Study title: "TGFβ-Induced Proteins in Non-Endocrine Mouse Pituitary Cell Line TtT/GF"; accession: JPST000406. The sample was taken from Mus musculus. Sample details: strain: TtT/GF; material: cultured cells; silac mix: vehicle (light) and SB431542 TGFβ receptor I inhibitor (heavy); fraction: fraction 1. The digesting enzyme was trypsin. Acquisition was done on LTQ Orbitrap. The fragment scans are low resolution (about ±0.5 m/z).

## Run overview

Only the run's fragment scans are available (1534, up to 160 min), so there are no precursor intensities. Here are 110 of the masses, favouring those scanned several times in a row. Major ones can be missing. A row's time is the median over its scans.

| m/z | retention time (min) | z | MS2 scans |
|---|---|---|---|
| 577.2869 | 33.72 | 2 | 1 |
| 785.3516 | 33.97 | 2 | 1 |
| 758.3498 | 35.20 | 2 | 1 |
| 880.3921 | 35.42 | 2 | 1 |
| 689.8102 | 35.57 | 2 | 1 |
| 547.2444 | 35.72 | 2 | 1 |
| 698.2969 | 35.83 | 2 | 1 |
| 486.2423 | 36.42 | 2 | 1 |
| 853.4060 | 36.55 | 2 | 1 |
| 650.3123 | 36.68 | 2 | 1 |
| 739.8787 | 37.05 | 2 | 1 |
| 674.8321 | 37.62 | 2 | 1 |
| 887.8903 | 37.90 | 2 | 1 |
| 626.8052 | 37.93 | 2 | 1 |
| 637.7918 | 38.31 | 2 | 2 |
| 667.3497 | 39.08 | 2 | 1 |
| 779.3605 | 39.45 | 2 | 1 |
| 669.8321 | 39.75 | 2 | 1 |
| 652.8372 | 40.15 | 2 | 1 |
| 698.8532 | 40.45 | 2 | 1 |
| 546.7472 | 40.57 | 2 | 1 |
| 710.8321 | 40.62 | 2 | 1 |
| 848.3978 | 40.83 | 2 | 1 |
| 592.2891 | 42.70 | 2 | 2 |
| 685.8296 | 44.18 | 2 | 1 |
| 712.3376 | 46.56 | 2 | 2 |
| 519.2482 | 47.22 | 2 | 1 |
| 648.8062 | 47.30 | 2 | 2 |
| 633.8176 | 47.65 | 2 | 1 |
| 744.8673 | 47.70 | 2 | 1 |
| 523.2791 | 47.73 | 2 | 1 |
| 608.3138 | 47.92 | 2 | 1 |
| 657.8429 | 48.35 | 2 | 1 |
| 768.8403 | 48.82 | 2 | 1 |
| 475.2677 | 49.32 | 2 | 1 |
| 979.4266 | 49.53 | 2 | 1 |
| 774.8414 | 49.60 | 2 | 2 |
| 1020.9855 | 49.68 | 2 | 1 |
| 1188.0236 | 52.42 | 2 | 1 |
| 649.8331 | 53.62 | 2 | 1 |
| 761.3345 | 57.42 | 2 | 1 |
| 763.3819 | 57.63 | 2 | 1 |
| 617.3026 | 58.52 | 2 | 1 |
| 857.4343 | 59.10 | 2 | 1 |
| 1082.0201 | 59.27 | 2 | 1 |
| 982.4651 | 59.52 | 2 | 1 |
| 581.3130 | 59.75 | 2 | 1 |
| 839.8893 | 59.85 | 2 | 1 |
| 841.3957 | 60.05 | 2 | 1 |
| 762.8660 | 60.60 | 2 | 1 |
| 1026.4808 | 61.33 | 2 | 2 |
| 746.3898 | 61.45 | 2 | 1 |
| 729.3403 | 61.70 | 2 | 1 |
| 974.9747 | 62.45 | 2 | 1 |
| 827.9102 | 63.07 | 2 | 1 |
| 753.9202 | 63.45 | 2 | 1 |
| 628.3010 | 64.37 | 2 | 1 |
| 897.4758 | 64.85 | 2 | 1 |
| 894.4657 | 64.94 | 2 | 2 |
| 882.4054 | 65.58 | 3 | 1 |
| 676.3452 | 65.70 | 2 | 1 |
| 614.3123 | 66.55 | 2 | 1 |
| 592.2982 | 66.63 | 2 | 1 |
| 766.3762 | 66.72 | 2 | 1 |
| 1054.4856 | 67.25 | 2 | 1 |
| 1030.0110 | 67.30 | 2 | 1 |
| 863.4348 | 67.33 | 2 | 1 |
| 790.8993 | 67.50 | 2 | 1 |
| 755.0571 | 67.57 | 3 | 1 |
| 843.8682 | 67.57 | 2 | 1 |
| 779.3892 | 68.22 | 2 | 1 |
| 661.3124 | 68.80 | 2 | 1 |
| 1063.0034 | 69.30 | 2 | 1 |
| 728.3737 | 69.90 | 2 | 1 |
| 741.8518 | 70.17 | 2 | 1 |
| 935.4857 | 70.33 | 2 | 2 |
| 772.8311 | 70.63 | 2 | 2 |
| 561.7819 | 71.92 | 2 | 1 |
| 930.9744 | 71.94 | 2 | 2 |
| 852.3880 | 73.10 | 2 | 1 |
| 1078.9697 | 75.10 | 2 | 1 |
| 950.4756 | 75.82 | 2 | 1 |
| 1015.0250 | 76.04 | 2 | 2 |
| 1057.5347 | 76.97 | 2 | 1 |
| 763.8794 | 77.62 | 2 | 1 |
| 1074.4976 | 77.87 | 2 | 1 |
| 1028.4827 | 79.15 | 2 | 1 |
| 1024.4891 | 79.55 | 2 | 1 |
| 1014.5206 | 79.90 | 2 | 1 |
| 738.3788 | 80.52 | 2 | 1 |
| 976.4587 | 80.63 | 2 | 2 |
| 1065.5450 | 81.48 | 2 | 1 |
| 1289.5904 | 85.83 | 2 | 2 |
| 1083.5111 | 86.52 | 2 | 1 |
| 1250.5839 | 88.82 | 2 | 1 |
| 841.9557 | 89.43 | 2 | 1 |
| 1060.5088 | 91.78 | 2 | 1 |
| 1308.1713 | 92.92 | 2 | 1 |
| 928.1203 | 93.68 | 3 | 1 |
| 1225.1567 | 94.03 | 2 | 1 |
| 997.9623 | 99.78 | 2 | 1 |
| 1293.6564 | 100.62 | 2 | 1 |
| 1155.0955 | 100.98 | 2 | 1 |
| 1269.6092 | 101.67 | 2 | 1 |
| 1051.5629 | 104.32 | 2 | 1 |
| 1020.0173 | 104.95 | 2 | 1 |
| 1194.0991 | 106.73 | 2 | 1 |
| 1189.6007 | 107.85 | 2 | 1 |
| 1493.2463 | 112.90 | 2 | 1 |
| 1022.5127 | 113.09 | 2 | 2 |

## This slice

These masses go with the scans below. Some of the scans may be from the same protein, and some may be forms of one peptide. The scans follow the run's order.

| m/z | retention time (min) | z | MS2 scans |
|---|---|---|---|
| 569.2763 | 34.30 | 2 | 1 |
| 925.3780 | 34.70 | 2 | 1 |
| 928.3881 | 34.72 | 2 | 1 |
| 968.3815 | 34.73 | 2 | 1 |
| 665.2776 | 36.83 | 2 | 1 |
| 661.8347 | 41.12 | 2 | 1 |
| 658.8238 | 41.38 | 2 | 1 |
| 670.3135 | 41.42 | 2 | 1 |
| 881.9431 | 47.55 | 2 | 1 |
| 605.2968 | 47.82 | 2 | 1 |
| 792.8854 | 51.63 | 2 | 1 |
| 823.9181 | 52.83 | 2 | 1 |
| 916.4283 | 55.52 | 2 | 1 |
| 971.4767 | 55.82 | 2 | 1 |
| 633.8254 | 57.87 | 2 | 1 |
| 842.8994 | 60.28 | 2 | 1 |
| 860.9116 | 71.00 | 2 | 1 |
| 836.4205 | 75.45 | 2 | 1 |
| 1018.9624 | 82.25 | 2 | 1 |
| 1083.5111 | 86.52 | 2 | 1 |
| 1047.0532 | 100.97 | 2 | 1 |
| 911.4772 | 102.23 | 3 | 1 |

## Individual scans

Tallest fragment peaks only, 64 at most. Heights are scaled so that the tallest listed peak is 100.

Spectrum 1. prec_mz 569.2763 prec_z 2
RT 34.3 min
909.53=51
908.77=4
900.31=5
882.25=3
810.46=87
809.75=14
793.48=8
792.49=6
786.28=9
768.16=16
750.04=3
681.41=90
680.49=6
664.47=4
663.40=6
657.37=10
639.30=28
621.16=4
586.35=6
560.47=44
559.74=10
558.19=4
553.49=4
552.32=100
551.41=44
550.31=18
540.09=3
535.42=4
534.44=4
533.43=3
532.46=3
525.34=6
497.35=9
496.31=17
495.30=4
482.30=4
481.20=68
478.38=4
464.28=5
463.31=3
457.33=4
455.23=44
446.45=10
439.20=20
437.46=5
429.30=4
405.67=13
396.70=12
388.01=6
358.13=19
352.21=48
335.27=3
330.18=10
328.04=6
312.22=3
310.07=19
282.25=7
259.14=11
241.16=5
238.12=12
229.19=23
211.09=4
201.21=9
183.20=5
Matched peaks: 238.12 [y2 +GR[Label:13C(6)]], 352.21 [y3 +N], 481.20 [y4 +E], 552.32 [y5 +A], 681.41 [y6 +E], 810.46 [y7 +E], 405.67 [y7^2], 909.53 [y8 +V], 455.23 [y8^2], 229.19 [b2 +EV], 457.33 [b4 +VE], 586.35 [b5 +E], 657.37 [b6 +A], 786.28 [b7 +E], 900.31 [b8 +N], 335.27 [y3-17], 463.31 [y4-18], 464.28 [y4-17], 663.40 [y6-18], 792.49 [y7-18], 793.48 [y7-17], 396.70 [y7-18^2], 446.45 [y8-18^2], 211.09 [b2-18], 439.20 [b4-18], 639.30 [b6-18], 201.21 [a2], 429.30 [a4], 560.47 [prec-18^2], 482.30 [y4+i], 553.49 [y5+i]
Sequence: EVVEEAENGR[Label:13C(6)], probability 99%
From: Prothymosin alpha (Ptma, P26350)

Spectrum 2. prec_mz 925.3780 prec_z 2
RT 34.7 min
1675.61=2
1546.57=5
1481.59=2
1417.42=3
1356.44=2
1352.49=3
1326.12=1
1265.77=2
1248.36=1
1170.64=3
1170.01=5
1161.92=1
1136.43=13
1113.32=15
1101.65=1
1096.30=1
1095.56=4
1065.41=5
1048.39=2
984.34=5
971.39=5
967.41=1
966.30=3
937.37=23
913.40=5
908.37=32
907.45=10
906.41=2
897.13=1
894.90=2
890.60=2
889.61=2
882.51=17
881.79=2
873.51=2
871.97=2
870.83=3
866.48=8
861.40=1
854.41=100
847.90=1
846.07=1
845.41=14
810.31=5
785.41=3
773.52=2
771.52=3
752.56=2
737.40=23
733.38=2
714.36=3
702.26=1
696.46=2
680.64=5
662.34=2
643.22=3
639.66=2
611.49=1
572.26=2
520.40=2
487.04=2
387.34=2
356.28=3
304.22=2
Matched peaks: 304.22 [y2 +ER], 737.40 [y6], 866.48 [y7 +E], 937.37 [y8 +A], 1065.41 [y9 +Q], 1136.43 [y10 +A], 1352.49 [y12 +SE], 1481.59 [y13 +E], 854.41 [y15^2 +PE], 714.36 [b7], 785.41 [b8 +A], 913.40 [b9 +Q], 984.34 [b10 +A], 1113.32 [b11 +E], 1170.64 [b12 +G], 1417.42 [b14 +C[Carbamidomethyl]S], 1546.57 [b15 +E], 1675.61 [b16 +E], 662.34 [y5-18], 1048.39 [y9-17], 845.41 [y15-18^2], 966.30 [b10-18], 1095.56 [b11-18]
Sequence: AAPEESEAQAEGC[Carbamidomethyl]SEER, probability 99%
From: H/ACA ribonucleoprotein complex subunit 2 (Nhp2, Q9CRB2)

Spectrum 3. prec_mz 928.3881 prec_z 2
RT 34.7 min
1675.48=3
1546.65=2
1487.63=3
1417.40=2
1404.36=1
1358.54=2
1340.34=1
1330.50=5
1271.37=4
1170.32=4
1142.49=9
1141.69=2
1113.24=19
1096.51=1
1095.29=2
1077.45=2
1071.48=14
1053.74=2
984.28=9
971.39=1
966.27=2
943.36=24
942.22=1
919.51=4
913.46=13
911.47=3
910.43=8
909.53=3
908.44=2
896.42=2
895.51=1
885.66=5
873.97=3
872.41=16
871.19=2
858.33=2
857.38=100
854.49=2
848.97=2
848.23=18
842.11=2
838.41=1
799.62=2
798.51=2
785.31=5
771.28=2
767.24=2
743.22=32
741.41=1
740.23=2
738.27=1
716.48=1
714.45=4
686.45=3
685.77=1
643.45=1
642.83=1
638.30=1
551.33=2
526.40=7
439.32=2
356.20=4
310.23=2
Against scan 2, this peptide measures about 6.02 Da heavier. Shared peaks include scan 2's b7, b8, b9, b10, b11, b12, b15 and b16. Moved by the same mass: that scan's y6 to 743.22, y7 to 872.41, y8 to 943.36, y9 to 1071.48, y10 to 1142.49.
Matched peaks: 526.40 [y4], 743.22 [y6 +GC[Carbamidomethyl]], 872.41 [y7 +E], 943.36 [y8 +A], 1071.48 [y9 +Q], 1142.49 [y10 +A], 1271.37 [y11 +E], 1358.54 [y12 +S], 1487.63 [y13 +E], 857.38 [y15^2 +PE], 714.45 [b7], 785.31 [b8 +A], 913.46 [b9 +Q], 984.28 [b10 +A], 1113.24 [b11 +E], 1170.32 [b12 +G], 1330.50 [b13 +C[Carbamidomethyl]], 1546.65 [b15 +SE], 1675.48 [b16 +E], 848.23 [y15-18^2], 966.27 [b10-18], 919.51 [prec-18^2]
Sequence: AAPEESEAQAEGC[Carbamidomethyl]SEER[Label:13C(6)], probability 99%
From: H/ACA ribonucleoprotein complex subunit 2 (Nhp2, Q9CRB2)

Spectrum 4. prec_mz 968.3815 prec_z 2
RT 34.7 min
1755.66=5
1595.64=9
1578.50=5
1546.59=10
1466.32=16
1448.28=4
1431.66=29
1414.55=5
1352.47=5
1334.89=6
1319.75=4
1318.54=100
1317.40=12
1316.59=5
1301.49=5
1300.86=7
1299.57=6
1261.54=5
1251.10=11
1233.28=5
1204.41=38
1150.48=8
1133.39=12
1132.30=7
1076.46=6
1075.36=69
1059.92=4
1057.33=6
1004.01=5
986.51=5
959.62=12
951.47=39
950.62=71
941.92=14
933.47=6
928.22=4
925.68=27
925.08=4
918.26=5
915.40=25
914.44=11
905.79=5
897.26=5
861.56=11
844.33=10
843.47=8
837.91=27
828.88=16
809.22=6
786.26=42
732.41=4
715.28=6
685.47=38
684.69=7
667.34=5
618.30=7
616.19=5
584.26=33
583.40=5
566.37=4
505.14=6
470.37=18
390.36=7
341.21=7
Matched peaks: 341.21 [y2 +C[Carbamidomethyl]R[Label:13C(6)]], 470.37 [y3 +E], 584.26 [y4 +N], 685.47 [y5 +T], 786.26 [y6 +T], 915.40 [y7 +E], 1075.36 [y8 +C[Carbamidomethyl]], 1204.41 [y9 +E], 1318.54 [y10 +N], 1431.66 [y11 +I], 1546.59 [y12 +D], 837.91 [y13^2 +Q], 390.36 [b3 +TC[Carbamidomethyl]Q], 505.14 [b4 +D], 618.30 [b5 +I], 732.41 [b6 +N], 861.56 [b7 +E], 1150.48 [b9 +C[Carbamidomethyl]E], 1352.47 [b11 +TT], 1466.32 [b12 +N], 1595.64 [b13 +E], 1755.66 [b14 +C[Carbamidomethyl]], 566.37 [y4-18], 667.34 [y5-18], 897.26 [y7-18], 1057.33 [y8-18], 1301.49 [y10-17], 1414.55 [y11-17], 828.88 [y13-18^2], 715.28 [b6-17], 843.47 [b7-18], 844.33 [b7-17], 1132.30 [b9-18], 1133.39 [b9-17], 1578.50 [b13-17], 959.62 [prec-18^2], 1076.46 [y8+i]
Sequence: TC[Carbamidomethyl]QDINEC[Carbamidomethyl]ETTNEC[Carbamidomethyl]R[Label:13C(6)], probability 99%
From: EGF-containing fibulin-like extracellular matrix protein 1 (Efemp1, Q8BPB5)

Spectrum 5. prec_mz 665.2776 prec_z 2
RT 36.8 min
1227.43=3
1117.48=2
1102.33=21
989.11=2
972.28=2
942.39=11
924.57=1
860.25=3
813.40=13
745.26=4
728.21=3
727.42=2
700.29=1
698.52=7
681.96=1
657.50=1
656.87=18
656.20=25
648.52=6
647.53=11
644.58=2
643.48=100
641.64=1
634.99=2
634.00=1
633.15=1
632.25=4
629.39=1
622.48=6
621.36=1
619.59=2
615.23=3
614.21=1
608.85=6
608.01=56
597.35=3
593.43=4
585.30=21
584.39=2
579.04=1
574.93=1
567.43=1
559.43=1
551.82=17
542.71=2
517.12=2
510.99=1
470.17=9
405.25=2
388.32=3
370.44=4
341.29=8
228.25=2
Matched peaks: 341.29 [y2 +C[Carbamidomethyl]R[Label:13C(6)]], 470.17 [y3 +E], 585.30 [y4 +D], 698.52 [y5 +I], 813.40 [y6 +D], 942.39 [y7 +E], 1102.33 [y8 +C[Carbamidomethyl]], 551.82 [y8^2], 228.25 [b2 +LN], 388.32 [b3 +C[Carbamidomethyl]], 517.12 [b4 +E], 632.25 [b5 +D], 745.26 [b6 +I], 860.25 [b7 +D], 615.23 [b5-17], 727.42 [b6-18], 728.21 [b6-17], 656.20 [prec-18^2], 633.15 [b5+i]
Sequence: LNC[Carbamidomethyl]EDIDEC[Carbamidomethyl]R[Label:13C(6)], probability 99%
From: EGF-containing fibulin-like extracellular matrix protein 1 (Efemp1, Q8BPB5)

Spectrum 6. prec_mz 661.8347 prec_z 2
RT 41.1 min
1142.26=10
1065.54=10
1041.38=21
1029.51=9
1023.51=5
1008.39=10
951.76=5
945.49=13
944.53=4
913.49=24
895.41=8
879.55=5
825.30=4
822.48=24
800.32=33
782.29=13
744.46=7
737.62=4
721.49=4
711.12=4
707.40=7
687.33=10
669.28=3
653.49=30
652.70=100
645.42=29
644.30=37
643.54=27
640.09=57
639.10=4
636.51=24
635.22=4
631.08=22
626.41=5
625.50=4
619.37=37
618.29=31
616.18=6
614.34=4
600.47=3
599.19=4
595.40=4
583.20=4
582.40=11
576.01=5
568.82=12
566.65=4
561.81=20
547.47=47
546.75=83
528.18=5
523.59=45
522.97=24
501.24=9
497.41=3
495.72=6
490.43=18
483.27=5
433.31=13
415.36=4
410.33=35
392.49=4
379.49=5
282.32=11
Matched peaks: 282.32 [y2 +TR[Label:13C(6)]], 410.33 [y3 +Q], 523.59 [y4 +L], 636.51 [y5 +I], 707.40 [y6 +A], 822.48 [y7 +D], 1008.39 [y9 +GE], 1065.54 [y10 +G], 568.82 [y11^2 +A], 626.41 [y12^2 +D], 501.24 [b6], 616.18 [b7 +D], 687.33 [b8 +A], 800.32 [b9 +I], 913.49 [b10 +L], 1041.38 [b11 +Q], 483.27 [b6-18], 669.28 [b8-18], 782.29 [b9-18], 895.41 [b10-18], 1023.51 [b11-18], 652.70 [prec-18^2]
Sequence: ADAGGEDAILQTR[Label:13C(6)], probability 99%
From: Ubiquitin-like-conjugating enzyme ATG3 (Atg3, Q9CPX6)

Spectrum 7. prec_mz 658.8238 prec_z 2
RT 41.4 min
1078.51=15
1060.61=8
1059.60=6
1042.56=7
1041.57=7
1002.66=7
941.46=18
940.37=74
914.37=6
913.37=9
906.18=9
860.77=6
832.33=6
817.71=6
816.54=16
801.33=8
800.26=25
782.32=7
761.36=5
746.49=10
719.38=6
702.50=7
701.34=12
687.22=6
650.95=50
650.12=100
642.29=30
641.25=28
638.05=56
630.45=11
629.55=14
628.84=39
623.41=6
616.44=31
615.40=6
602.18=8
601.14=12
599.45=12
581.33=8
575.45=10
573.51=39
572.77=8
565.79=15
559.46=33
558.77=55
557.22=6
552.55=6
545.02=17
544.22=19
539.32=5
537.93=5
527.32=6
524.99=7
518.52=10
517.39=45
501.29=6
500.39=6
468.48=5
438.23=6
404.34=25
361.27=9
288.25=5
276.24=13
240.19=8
Against scan 6, this peptide measures about 6.02 Da lighter. Recurring here: that scan's b6, b7, b8 and b10. Moved by the same mass: scan 6's y2 to 276.24, y3 to 404.34, y4 to 517.39, y5 to 630.45, y7 to 816.54.
Matched peaks: 276.24 [y2 +TR], 404.34 [y3 +Q], 517.39 [y4 +L], 630.45 [y5 +I], 816.54 [y7 +DA], 1002.66 [y9 +GE], 1059.60 [y10 +G], 565.79 [y11^2 +A], 623.41 [y12^2 +D], 501.29 [b6], 616.44 [b7 +D], 687.22 [b8 +A], 913.37 [b10 +IL], 500.39 [y4-17], 240.19 [b3-18], 782.32 [b9-18], 650.12 [prec-18^2], 518.52 [y4+i], 817.71 [y7+i], 914.37 [b10+i]
Sequence: ADAGGEDAILQTR, probability 99%
From: Ubiquitin-like-conjugating enzyme ATG3 (Atg3, Q9CPX6)

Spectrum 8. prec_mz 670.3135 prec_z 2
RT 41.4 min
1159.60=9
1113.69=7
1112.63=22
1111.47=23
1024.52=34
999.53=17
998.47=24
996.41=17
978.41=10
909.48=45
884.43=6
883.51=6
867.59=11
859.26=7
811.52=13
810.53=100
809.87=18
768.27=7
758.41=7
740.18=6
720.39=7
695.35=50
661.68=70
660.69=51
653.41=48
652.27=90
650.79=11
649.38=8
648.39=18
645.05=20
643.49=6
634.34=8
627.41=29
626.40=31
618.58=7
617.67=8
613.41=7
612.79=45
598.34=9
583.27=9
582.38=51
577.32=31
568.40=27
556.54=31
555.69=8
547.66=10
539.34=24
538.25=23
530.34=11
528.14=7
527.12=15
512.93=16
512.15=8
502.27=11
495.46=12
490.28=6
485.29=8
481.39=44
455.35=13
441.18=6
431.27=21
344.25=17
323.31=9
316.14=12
Matched peaks: 344.25 [y2 +YR[Label:13C(6)]], 481.39 [y3 +H], 582.38 [y4 +T], 695.35 [y5 +L], 810.53 [y6 +D], 909.48 [y7 +V], 455.35 [y7^2], 1024.52 [y8 +D], 512.93 [y8^2], 577.32 [y9^2 +E], 612.79 [y10^2 +A], 316.14 [b3 +DAE], 431.27 [b4 +D], 530.34 [b5 +V], 758.41 [b7 +DL], 859.26 [b8 +T], 996.41 [b9 +H], 1159.60 [b10 +Y], 512.15 [b5-18], 740.18 [b7-18], 978.41 [b9-18], 502.27 [a5], 661.68 [prec-18^2], 583.27 [y4+i], 811.52 [y6+i]
Sequence: DAEDVDLTHYR[Label:13C(6)], probability 99%
From: Protein phosphatase 1 regulatory subunit 7 (Ppp1r7, Q3UM45)

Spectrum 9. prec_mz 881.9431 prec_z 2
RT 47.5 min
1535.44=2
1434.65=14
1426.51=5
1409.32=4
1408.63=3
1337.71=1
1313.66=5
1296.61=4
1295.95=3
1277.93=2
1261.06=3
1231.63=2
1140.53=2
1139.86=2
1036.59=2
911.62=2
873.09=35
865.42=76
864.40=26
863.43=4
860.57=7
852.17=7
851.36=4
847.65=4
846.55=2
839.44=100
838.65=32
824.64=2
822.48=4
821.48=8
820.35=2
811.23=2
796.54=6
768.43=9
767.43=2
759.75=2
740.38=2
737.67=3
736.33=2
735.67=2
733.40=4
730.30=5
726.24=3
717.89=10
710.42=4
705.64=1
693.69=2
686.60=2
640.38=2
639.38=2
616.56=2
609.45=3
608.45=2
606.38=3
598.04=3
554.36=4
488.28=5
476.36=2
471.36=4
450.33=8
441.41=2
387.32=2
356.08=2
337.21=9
Matched peaks: 337.21 [y3 +PSK[Label:13C(6)]], 450.33 [y4 +I], 606.38 [y6 +GV], 1036.59 [y10], 1434.65 [y14], 717.89 [y14^2], 768.43 [y15^2 +T], 1313.66 [b13], 1426.51 [b14 +I], 710.42 [b7-17], 796.54 [b8-18], 1296.61 [b13-17], 1408.63 [b14-18], 873.09 [prec-18^2]
Sequence: QVTPDGESDEVGVIPSK[Label:13C(6)], probability 99%
From: Disks large homolog 1 (Dlg1, Q811D0)

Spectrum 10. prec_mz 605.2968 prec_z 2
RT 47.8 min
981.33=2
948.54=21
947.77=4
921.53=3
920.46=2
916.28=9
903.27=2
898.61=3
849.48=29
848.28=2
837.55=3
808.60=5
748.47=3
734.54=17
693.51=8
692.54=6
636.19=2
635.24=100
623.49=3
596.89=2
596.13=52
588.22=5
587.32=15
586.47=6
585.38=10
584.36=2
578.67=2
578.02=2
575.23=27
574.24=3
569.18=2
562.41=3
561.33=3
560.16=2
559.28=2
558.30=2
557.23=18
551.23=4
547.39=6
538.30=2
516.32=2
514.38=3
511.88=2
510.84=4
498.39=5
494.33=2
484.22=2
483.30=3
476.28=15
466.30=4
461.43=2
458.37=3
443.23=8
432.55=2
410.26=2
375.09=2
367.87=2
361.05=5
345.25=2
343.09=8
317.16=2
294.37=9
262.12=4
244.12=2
Matched peaks: 294.37 [y2 +LR[Label:13C(6)]], 538.30 [y4 +ED], 635.24 [y5 +P], 734.54 [y6 +V], 849.48 [y7 +D], 948.54 [y8 +V], 262.12 [b2 +C[Carbamidomethyl]T], 361.05 [b3 +V], 476.28 [b4 +D], 575.23 [b5 +V], 916.28 [b8 +PED], 244.12 [b2-18], 343.09 [b3-18], 557.23 [b5-18], 596.13 [prec-18^2], 558.30 [b5-18+i], 636.19 [y5+i]
Sequence: C[Carbamidomethyl]TVDVPEDLR[Label:13C(6)], probability 99%
From: RNA-binding protein FXR1 (Fxr1, Q61584)

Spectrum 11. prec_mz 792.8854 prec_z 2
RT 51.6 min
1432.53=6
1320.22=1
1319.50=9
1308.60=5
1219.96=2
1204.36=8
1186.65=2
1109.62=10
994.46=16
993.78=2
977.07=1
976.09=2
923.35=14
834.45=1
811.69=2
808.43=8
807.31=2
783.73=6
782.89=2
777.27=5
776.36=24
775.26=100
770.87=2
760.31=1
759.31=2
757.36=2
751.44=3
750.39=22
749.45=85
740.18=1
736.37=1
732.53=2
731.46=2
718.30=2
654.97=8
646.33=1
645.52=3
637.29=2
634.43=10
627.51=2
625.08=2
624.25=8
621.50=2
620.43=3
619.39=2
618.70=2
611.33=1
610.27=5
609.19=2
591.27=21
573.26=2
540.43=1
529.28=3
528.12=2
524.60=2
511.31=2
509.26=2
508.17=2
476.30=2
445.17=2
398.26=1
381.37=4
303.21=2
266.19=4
Matched peaks: 266.19 [y2 +IK[Label:13C(6)]], 381.37 [y3 +D], 808.43 [y7], 923.35 [y8 +D], 1109.62 [y10 +DA], 1308.60 [y12 +AQ], 654.97 [y12^2], 1204.36 [b11], 1319.50 [b12 +D], 1432.53 [b13 +I], 610.27 [y11-18^2], 1186.65 [b11-18], 634.43 [a6], 749.45 [a7], 591.27 [b5 or y5], 994.46 [y9 or b9]
Sequence: LYAQDADGC[Carbamidomethyl]PIDIK[Label:13C(6)], probability 99%
From: Filamin-C (Flnc, Q8VHX6)

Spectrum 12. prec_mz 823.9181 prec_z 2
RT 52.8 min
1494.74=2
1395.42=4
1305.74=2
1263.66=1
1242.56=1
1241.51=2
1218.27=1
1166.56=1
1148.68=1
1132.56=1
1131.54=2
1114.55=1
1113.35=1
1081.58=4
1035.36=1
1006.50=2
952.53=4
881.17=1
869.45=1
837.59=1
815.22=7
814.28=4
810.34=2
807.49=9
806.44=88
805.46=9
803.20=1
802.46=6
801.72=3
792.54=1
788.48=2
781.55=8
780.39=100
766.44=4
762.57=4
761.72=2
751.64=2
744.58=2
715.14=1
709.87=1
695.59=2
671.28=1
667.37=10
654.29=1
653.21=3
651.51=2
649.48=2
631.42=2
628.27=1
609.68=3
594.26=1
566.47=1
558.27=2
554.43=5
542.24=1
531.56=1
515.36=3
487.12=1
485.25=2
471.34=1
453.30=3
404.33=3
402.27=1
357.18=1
Matched peaks: 1081.58 [y10], 609.68 [y11^2 +H], 653.21 [y12^2 +S], 810.34 [b7], 1395.42 [b13], 667.37 [a6]
Sequence: DLLSHEDAATLNDVK[Label:13C(6)], probability 90%
From: Calcium uniporter protein, mitochondrial (Mcu, Q3UMR5)

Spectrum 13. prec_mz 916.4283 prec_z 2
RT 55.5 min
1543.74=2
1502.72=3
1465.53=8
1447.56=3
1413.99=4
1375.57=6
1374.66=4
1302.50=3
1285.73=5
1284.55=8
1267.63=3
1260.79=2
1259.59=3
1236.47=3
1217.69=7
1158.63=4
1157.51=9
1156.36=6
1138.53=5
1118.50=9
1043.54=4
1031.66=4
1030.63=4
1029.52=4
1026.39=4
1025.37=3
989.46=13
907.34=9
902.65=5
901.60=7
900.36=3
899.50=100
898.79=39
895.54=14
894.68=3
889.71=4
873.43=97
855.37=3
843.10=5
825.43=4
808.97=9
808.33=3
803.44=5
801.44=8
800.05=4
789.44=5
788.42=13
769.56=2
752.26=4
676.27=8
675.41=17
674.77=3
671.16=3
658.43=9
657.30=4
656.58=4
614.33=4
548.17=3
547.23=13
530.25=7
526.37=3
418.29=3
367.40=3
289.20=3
Matched peaks: 530.25 [y4], 803.44 [y7 +DSA], 989.46 [y9 +GE], 1118.50 [y10 +E], 1217.69 [y11 +V], 801.44 [y15^2], 1029.52 [b10], 1302.50 [b13 +DSA], 1465.53 [b14 +Y], 825.43 [b8-18], 1284.55 [b13-18], 1447.56 [b14-18], 907.34 [prec-18^2], 1285.73 [b13-18+i]
Sequence: TEAAEIVEGEDSAYSVR[Label:13C(6)], probability 65%
From: Filamin-C (Flnc, Q8VHX6), if the peptide is right

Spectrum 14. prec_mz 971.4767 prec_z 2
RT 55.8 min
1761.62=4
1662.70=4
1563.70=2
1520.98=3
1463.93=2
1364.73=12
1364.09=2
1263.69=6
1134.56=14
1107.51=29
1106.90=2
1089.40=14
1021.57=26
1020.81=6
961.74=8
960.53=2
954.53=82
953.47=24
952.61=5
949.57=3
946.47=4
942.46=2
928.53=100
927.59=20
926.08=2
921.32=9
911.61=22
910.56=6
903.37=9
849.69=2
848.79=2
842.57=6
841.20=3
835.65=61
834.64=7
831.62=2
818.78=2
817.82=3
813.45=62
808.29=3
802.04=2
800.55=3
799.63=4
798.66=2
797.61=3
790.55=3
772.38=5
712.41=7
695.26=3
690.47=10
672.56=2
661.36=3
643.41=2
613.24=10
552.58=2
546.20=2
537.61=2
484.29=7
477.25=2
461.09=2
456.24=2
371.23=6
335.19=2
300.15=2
Matched peaks: 835.65 [y8], 1021.57 [y10 +GE], 1134.56 [y11 +L], 1263.69 [y12 +E], 1364.73 [y13 +T], 842.57 [y16^2 +YGV], 808.29 [b7], 921.32 [b8 +L], 1107.51 [b10 +GE], 1563.70 [b15], 1662.70 [b16 +V], 946.47 [y9-18], 661.36 [b6-18], 903.37 [b8-18], 960.53 [b9-18], 1089.40 [b10-18]
Sequence: EEYGVTELGEPSNSAVVR[Label:13C(6)], probability 99%
From: Interferon-induced transmembrane protein 2 (Ifitm2, Q99J93)

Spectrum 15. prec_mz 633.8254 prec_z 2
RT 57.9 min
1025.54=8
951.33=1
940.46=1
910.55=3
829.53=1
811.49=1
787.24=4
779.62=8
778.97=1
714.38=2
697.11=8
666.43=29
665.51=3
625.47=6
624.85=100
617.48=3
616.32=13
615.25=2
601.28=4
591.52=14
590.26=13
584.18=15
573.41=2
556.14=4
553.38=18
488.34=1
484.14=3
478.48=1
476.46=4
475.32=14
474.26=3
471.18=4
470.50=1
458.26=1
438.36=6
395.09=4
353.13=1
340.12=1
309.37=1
Matched peaks: 438.36 [y3 +EQR[Label:13C(6)]], 553.38 [y4 +D], 666.43 [y5 +L], 779.62 [y6 +I], 910.55 [y7 +M], 1025.54 [y8 +D], 601.28 [b5], 714.38 [b6 +L], 471.18 [b4-17], 811.49 [b7-18], 573.41 [a5], 624.85 [prec-18^2]
Sequence: QLDMILDEQR[Label:13C(6)], probability 99%
From: Protein ERGIC-53 (Lman1, Q9D0F3)

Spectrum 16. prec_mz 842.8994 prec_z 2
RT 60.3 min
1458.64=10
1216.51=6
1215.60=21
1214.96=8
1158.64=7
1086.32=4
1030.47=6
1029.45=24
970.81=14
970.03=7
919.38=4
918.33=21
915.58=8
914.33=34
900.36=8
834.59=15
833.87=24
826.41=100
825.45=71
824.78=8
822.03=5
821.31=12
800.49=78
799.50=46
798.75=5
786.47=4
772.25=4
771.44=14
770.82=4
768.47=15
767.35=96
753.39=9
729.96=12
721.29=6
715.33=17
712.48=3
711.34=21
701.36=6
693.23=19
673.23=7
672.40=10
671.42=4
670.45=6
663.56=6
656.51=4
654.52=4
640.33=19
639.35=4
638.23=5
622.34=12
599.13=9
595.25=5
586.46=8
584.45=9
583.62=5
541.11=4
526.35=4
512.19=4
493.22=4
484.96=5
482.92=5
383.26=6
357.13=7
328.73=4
Matched peaks: 383.26 [y3 +MAR[Label:13C(6)]], 512.19 [y4 +E], 599.13 [y5 +S], 670.45 [y6 +A], 767.35 [y7 +P], 914.33 [y8 +F], 1029.45 [y9 +D], 1158.64 [y10 +E], 1215.60 [y11 +G], 672.40 [y12^2 +Q], 1458.64 [y13 +D], 729.96 [y13^2], 786.47 [y14^2 +L], 771.44 [b7], 918.33 [b8 +F], 1086.32 [b10 +PA], 638.23 [b6-18], 753.39 [b7-18], 900.36 [b8-18], 833.87 [prec-18^2], 768.47 [y7+i], 772.25 [b7+i], 919.38 [b8+i], 1030.47 [y9+i], 1216.51 [y11+i]
Sequence: ILDQGEDFPASEMAR[Label:13C(6)], probability 99%
From: Endoplasmic reticulum resident protein 29 (Erp29, P57759)

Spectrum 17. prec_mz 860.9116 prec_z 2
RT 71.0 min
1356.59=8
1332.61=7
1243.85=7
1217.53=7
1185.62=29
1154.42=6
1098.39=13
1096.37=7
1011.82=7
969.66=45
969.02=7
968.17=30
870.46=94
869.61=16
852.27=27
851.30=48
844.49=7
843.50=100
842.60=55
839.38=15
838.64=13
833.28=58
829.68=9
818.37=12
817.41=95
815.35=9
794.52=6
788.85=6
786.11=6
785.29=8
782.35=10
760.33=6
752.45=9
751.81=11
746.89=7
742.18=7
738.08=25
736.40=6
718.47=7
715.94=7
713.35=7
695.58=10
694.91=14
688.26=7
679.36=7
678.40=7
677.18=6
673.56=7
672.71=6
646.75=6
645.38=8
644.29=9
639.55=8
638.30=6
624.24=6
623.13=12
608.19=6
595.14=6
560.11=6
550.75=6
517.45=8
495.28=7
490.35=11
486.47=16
Matched peaks: 486.47 [y4], 870.46 [y8], 969.66 [y9 +V], 1098.39 [y10 +E], 1185.62 [y11 +S], 1332.61 [y12 +F], 746.89 [y13^2 +C[Carbamidomethyl]], 623.13 [b5], 752.45 [b6 +E], 851.30 [b7 +V], 833.28 [b7-18], 1217.53 [b11-18], 595.14 [a5], 624.24 [b5+i], 852.27 [b7+i]
Sequence: IDC[Carbamidomethyl]FSEVPTSVFGEK[Label:13C(6)], probability 99%
From: Nucleolar protein 56 (Nop56, Q9D6Z1)

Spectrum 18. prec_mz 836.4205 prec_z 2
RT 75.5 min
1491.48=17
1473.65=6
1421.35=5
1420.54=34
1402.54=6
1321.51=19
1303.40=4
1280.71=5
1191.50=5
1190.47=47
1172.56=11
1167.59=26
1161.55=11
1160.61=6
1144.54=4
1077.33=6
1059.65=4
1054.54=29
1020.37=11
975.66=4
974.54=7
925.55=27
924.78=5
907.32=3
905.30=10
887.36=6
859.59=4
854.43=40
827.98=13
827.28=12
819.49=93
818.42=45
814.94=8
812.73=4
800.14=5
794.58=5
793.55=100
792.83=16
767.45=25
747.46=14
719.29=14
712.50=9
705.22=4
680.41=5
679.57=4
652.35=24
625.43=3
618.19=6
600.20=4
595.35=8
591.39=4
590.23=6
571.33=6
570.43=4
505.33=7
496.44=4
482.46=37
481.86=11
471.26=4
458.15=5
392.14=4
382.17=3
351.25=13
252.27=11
Matched peaks: 252.27 [y2 +AR[Label:13C(6)]], 351.25 [y3 +V], 482.46 [y4 +M], 595.35 [y5 +I], 652.35 [y6 +G], 767.45 [y7 +D], 854.43 [y8 +S], 925.55 [y9 +A], 1054.54 [y10 +E], 1167.59 [y11 +L], 1280.71 [y12 +I], 392.14 [b3 +FDE], 505.33 [b4 +I], 618.19 [b5 +L], 747.46 [b6 +E], 818.42 [b7 +A], 905.30 [b8 +S], 1020.37 [b9 +D], 1077.33 [b10 +G], 1190.47 [b11 +I], 1321.51 [b12 +M], 1420.54 [b13 +V], 1491.48 [b14 +A], 907.32 [y9-18], 600.20 [b5-18], 887.36 [b8-18], 1172.56 [b11-18], 1402.54 [b13-18], 1473.65 [b14-18], 590.23 [a5], 719.29 [a6], 827.28 [prec-18^2], 1191.50 [b11+i], 1421.35 [b13+i]
Sequence: FDEILEASDGIMVAR[Label:13C(6)], probability 99%
From: Pyruvate kinase PKM (Pkm, P52480)

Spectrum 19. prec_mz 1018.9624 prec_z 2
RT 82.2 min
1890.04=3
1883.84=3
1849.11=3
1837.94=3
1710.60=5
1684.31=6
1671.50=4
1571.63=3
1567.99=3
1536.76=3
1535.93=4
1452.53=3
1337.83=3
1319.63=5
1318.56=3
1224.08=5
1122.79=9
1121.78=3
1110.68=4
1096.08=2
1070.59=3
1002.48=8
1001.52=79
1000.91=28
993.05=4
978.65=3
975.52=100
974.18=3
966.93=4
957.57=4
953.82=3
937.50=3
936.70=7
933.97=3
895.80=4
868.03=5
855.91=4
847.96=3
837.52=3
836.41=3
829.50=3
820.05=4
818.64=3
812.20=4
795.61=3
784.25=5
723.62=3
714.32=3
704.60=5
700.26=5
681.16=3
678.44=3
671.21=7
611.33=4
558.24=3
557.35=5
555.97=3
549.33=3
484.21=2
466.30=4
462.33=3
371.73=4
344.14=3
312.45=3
Matched peaks: 484.21 [y4], 975.52 [y8], 1122.79 [y9 +F], 1337.83 [y11 +NT], 855.91 [y14^2 +EED], 700.26 [b6], 466.30 [y4-18], 957.57 [y8-18], 1319.63 [y11-18], 557.35 [a5]
Sequence: NPDEEDNTFYQSLMSLK[Label:13C(6)], probability 99%
From: Latexin (Lxn, P70202)

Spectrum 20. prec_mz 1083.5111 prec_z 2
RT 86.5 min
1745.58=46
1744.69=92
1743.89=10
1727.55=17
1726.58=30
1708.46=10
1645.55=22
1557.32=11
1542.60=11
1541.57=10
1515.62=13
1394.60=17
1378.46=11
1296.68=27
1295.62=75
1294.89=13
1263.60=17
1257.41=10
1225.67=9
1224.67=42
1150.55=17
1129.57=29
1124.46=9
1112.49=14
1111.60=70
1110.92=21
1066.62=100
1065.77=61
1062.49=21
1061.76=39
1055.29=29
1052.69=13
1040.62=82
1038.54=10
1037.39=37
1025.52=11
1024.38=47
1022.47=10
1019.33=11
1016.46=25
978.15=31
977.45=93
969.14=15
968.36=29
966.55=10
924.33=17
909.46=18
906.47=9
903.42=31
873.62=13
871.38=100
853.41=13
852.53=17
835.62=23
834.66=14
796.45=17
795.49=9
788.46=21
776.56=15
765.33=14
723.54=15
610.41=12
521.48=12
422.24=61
Matched peaks: 422.24 [y4], 521.48 [y5 +V], 796.45 [y7 +C[Carbamidomethyl]D], 909.46 [y8 +I], 1024.38 [y9 +D], 1111.60 [y10 +S], 1224.67 [y11 +L], 1295.62 [y12 +A], 1394.60 [y13 +V], 1541.57 [y14 +F], 871.38 [b8], 1055.29 [b10 +AL], 1257.41 [b12 +SD], 1645.55 [b15 +IC[Carbamidomethyl]D], 1744.69 [b16 +V], 924.33 [b9-18], 1037.39 [b10-18], 1124.46 [b11-18], 1025.52 [y9+i], 1038.54 [b10-18+i], 1112.49 [y10+i], 1225.67 [y11+i], 1296.68 [y12+i], 1542.60 [y14+i], 1745.58 [b16+i]
Sequence: MSSFGDFVALSDIC[Carbamidomethyl]DVPTAK[Label:13C(6)], probability 99%
From: Bifunctional purine biosynthesis protein ATIC (Atic, Q9CWJ9)

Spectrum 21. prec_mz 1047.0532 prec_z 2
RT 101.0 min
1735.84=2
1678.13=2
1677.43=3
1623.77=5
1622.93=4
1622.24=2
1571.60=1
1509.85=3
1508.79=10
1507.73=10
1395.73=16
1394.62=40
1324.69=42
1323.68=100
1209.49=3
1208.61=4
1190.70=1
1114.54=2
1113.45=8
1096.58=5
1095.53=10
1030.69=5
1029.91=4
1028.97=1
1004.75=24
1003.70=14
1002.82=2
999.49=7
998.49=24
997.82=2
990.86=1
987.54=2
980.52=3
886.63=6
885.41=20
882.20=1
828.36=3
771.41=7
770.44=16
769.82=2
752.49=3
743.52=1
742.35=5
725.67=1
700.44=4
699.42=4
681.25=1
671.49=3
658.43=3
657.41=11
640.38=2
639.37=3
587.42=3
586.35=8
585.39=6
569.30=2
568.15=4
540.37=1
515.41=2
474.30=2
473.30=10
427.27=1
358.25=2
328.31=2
Matched peaks: 585.39 [y4], 771.41 [y6 +AD], 828.36 [y7 +G], 885.41 [y8 +G], 998.49 [y9 +I], 1113.45 [y10 +D], 1323.68 [y12 +PL], 1394.62 [y13 +A], 1507.73 [y14 +I], 1622.93 [y15 +D], 358.25 [b3 +LPF], 586.35 [b5 +LD], 699.42 [b6 +I], 770.44 [b7 +A], 752.49 [b7-18], 1190.70 [b11-18], 671.49 [a6], 742.35 [a7], 1095.53 [b10 or y10-18], 587.42 [b5+i], 999.49 [y9+i], 1114.54 [y10+i], 1324.69 [y12+i], 1395.73 [y13+i], 1623.77 [y15+i]
Sequence: LPFLDIAPLDIGGADQEFR[Label:13C(6)], probability 99%
From: Collagen alpha-2(I) chain (Col1a2, Q01149)

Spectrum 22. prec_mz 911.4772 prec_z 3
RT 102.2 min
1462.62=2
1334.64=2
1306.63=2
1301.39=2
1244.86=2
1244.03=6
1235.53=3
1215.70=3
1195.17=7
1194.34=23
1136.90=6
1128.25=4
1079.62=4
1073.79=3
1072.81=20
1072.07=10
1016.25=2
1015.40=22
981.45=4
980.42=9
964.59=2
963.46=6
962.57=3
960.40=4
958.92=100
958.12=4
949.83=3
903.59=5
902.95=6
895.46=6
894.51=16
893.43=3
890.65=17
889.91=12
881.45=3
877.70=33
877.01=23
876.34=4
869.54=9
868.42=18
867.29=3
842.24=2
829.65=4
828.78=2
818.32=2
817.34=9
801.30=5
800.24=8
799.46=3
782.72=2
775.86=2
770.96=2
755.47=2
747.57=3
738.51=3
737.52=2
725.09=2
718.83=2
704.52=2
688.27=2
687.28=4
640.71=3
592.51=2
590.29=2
Matched peaks: 828.78 [y15^2], 877.01 [y16^2 +P], 1015.40 [y18^2 +LY], 1136.90 [y20^2 +EN], 1194.34 [y21^2 +D], 1244.03 [y22^2 +V], 1301.39 [y23^2 +D], 590.29 [b5], 817.34 [b7 +NL], 799.46 [b7-18], 962.57 [b8-18], 958.92 [y17^2 or y8], 980.42 [b8 or b18-18^2], 1072.07 [y19^2 or y9], 818.32 [b7+i]
Sequence: MDVDENLYPDLLVGSLSDHIVLLR[Label:13C(6)], probability 99%
From: Integrin alpha-3 (Itga3, Q62470)

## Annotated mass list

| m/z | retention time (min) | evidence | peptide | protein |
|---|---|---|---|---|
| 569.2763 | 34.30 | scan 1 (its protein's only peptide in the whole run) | EVVEEAENGR[Label:13C(6)] | Ptma (rests on one peptide) |
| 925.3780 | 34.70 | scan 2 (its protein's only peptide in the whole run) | AAPEESEAQAEGC[Carbamidomethyl]SEER | Nhp2 (rests on one peptide) |
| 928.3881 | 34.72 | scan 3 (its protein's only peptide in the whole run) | AAPEESEAQAEGC[Carbamidomethyl]SEER[Label:13C(6)] | Nhp2 (rests on one peptide) |
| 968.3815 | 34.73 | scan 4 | TC[Carbamidomethyl]QDINEC[Carbamidomethyl]ETTNEC[Carbamidomethyl]R[Label:13C(6)] | Efemp1 |
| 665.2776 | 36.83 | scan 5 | LNC[Carbamidomethyl]EDIDEC[Carbamidomethyl]R[Label:13C(6)] | Efemp1 |
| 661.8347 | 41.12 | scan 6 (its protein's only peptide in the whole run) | ADAGGEDAILQTR[Label:13C(6)] | Atg3 (rests on one peptide) |
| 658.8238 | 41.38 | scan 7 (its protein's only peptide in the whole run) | ADAGGEDAILQTR | Atg3 (rests on one peptide) |
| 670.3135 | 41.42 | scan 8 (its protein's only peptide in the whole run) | DAEDVDLTHYR[Label:13C(6)] | Ppp1r7 (rests on one peptide) |
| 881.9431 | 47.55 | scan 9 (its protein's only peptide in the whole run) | QVTPDGESDEVGVIPSK[Label:13C(6)] | Dlg1 (rests on one peptide) |
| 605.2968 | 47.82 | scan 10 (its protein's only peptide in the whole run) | C[Carbamidomethyl]TVDVPEDLR[Label:13C(6)] | Fxr1 (rests on one peptide) |
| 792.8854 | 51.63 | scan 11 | LYAQDADGC[Carbamidomethyl]PIDIK[Label:13C(6)] | Flnc |
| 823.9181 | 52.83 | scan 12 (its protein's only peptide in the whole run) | DLLSHEDAATLNDVK[Label:13C(6)] | Mcu (rests on one peptide) |
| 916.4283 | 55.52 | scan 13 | TEAAEIVEGEDSAYSVR[Label:13C(6)] (uncertain) | Flnc, if the peptide is right |
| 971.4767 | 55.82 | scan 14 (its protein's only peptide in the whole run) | EEYGVTELGEPSNSAVVR[Label:13C(6)] | Ifitm2 (rests on one peptide) |
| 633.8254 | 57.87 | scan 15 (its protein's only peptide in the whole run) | QLDMILDEQR[Label:13C(6)] | Lman1 (rests on one peptide) |
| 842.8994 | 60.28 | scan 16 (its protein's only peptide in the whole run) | ILDQGEDFPASEMAR[Label:13C(6)] | Erp29 (rests on one peptide) |
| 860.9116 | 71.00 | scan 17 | IDC[Carbamidomethyl]FSEVPTSVFGEK[Label:13C(6)] | Nop56 |
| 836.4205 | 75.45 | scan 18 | FDEILEASDGIMVAR[Label:13C(6)] | Pkm |
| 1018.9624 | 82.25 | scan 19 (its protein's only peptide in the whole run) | NPDEEDNTFYQSLMSLK[Label:13C(6)] | Lxn (rests on one peptide) |
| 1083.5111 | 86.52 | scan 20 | MSSFGDFVALSDIC[Carbamidomethyl]DVPTAK[Label:13C(6)] | Atic |
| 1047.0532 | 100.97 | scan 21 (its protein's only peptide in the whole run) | LPFLDIAPLDIGGADQEFR[Label:13C(6)] | Col1a2 (rests on one peptide) |
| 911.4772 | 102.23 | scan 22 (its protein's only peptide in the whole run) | MDVDENLYPDLLVGSLSDHIVLLR[Label:13C(6)] | Itga3 (rests on one peptide) |

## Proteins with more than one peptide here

- Scans 4 and 5: 2 peptides of EGF-containing fibulin-like extracellular matrix protein 1 (Efemp1, Q8BPB5). These scans cover residues 290-299 and 331-345 of its 493 residues.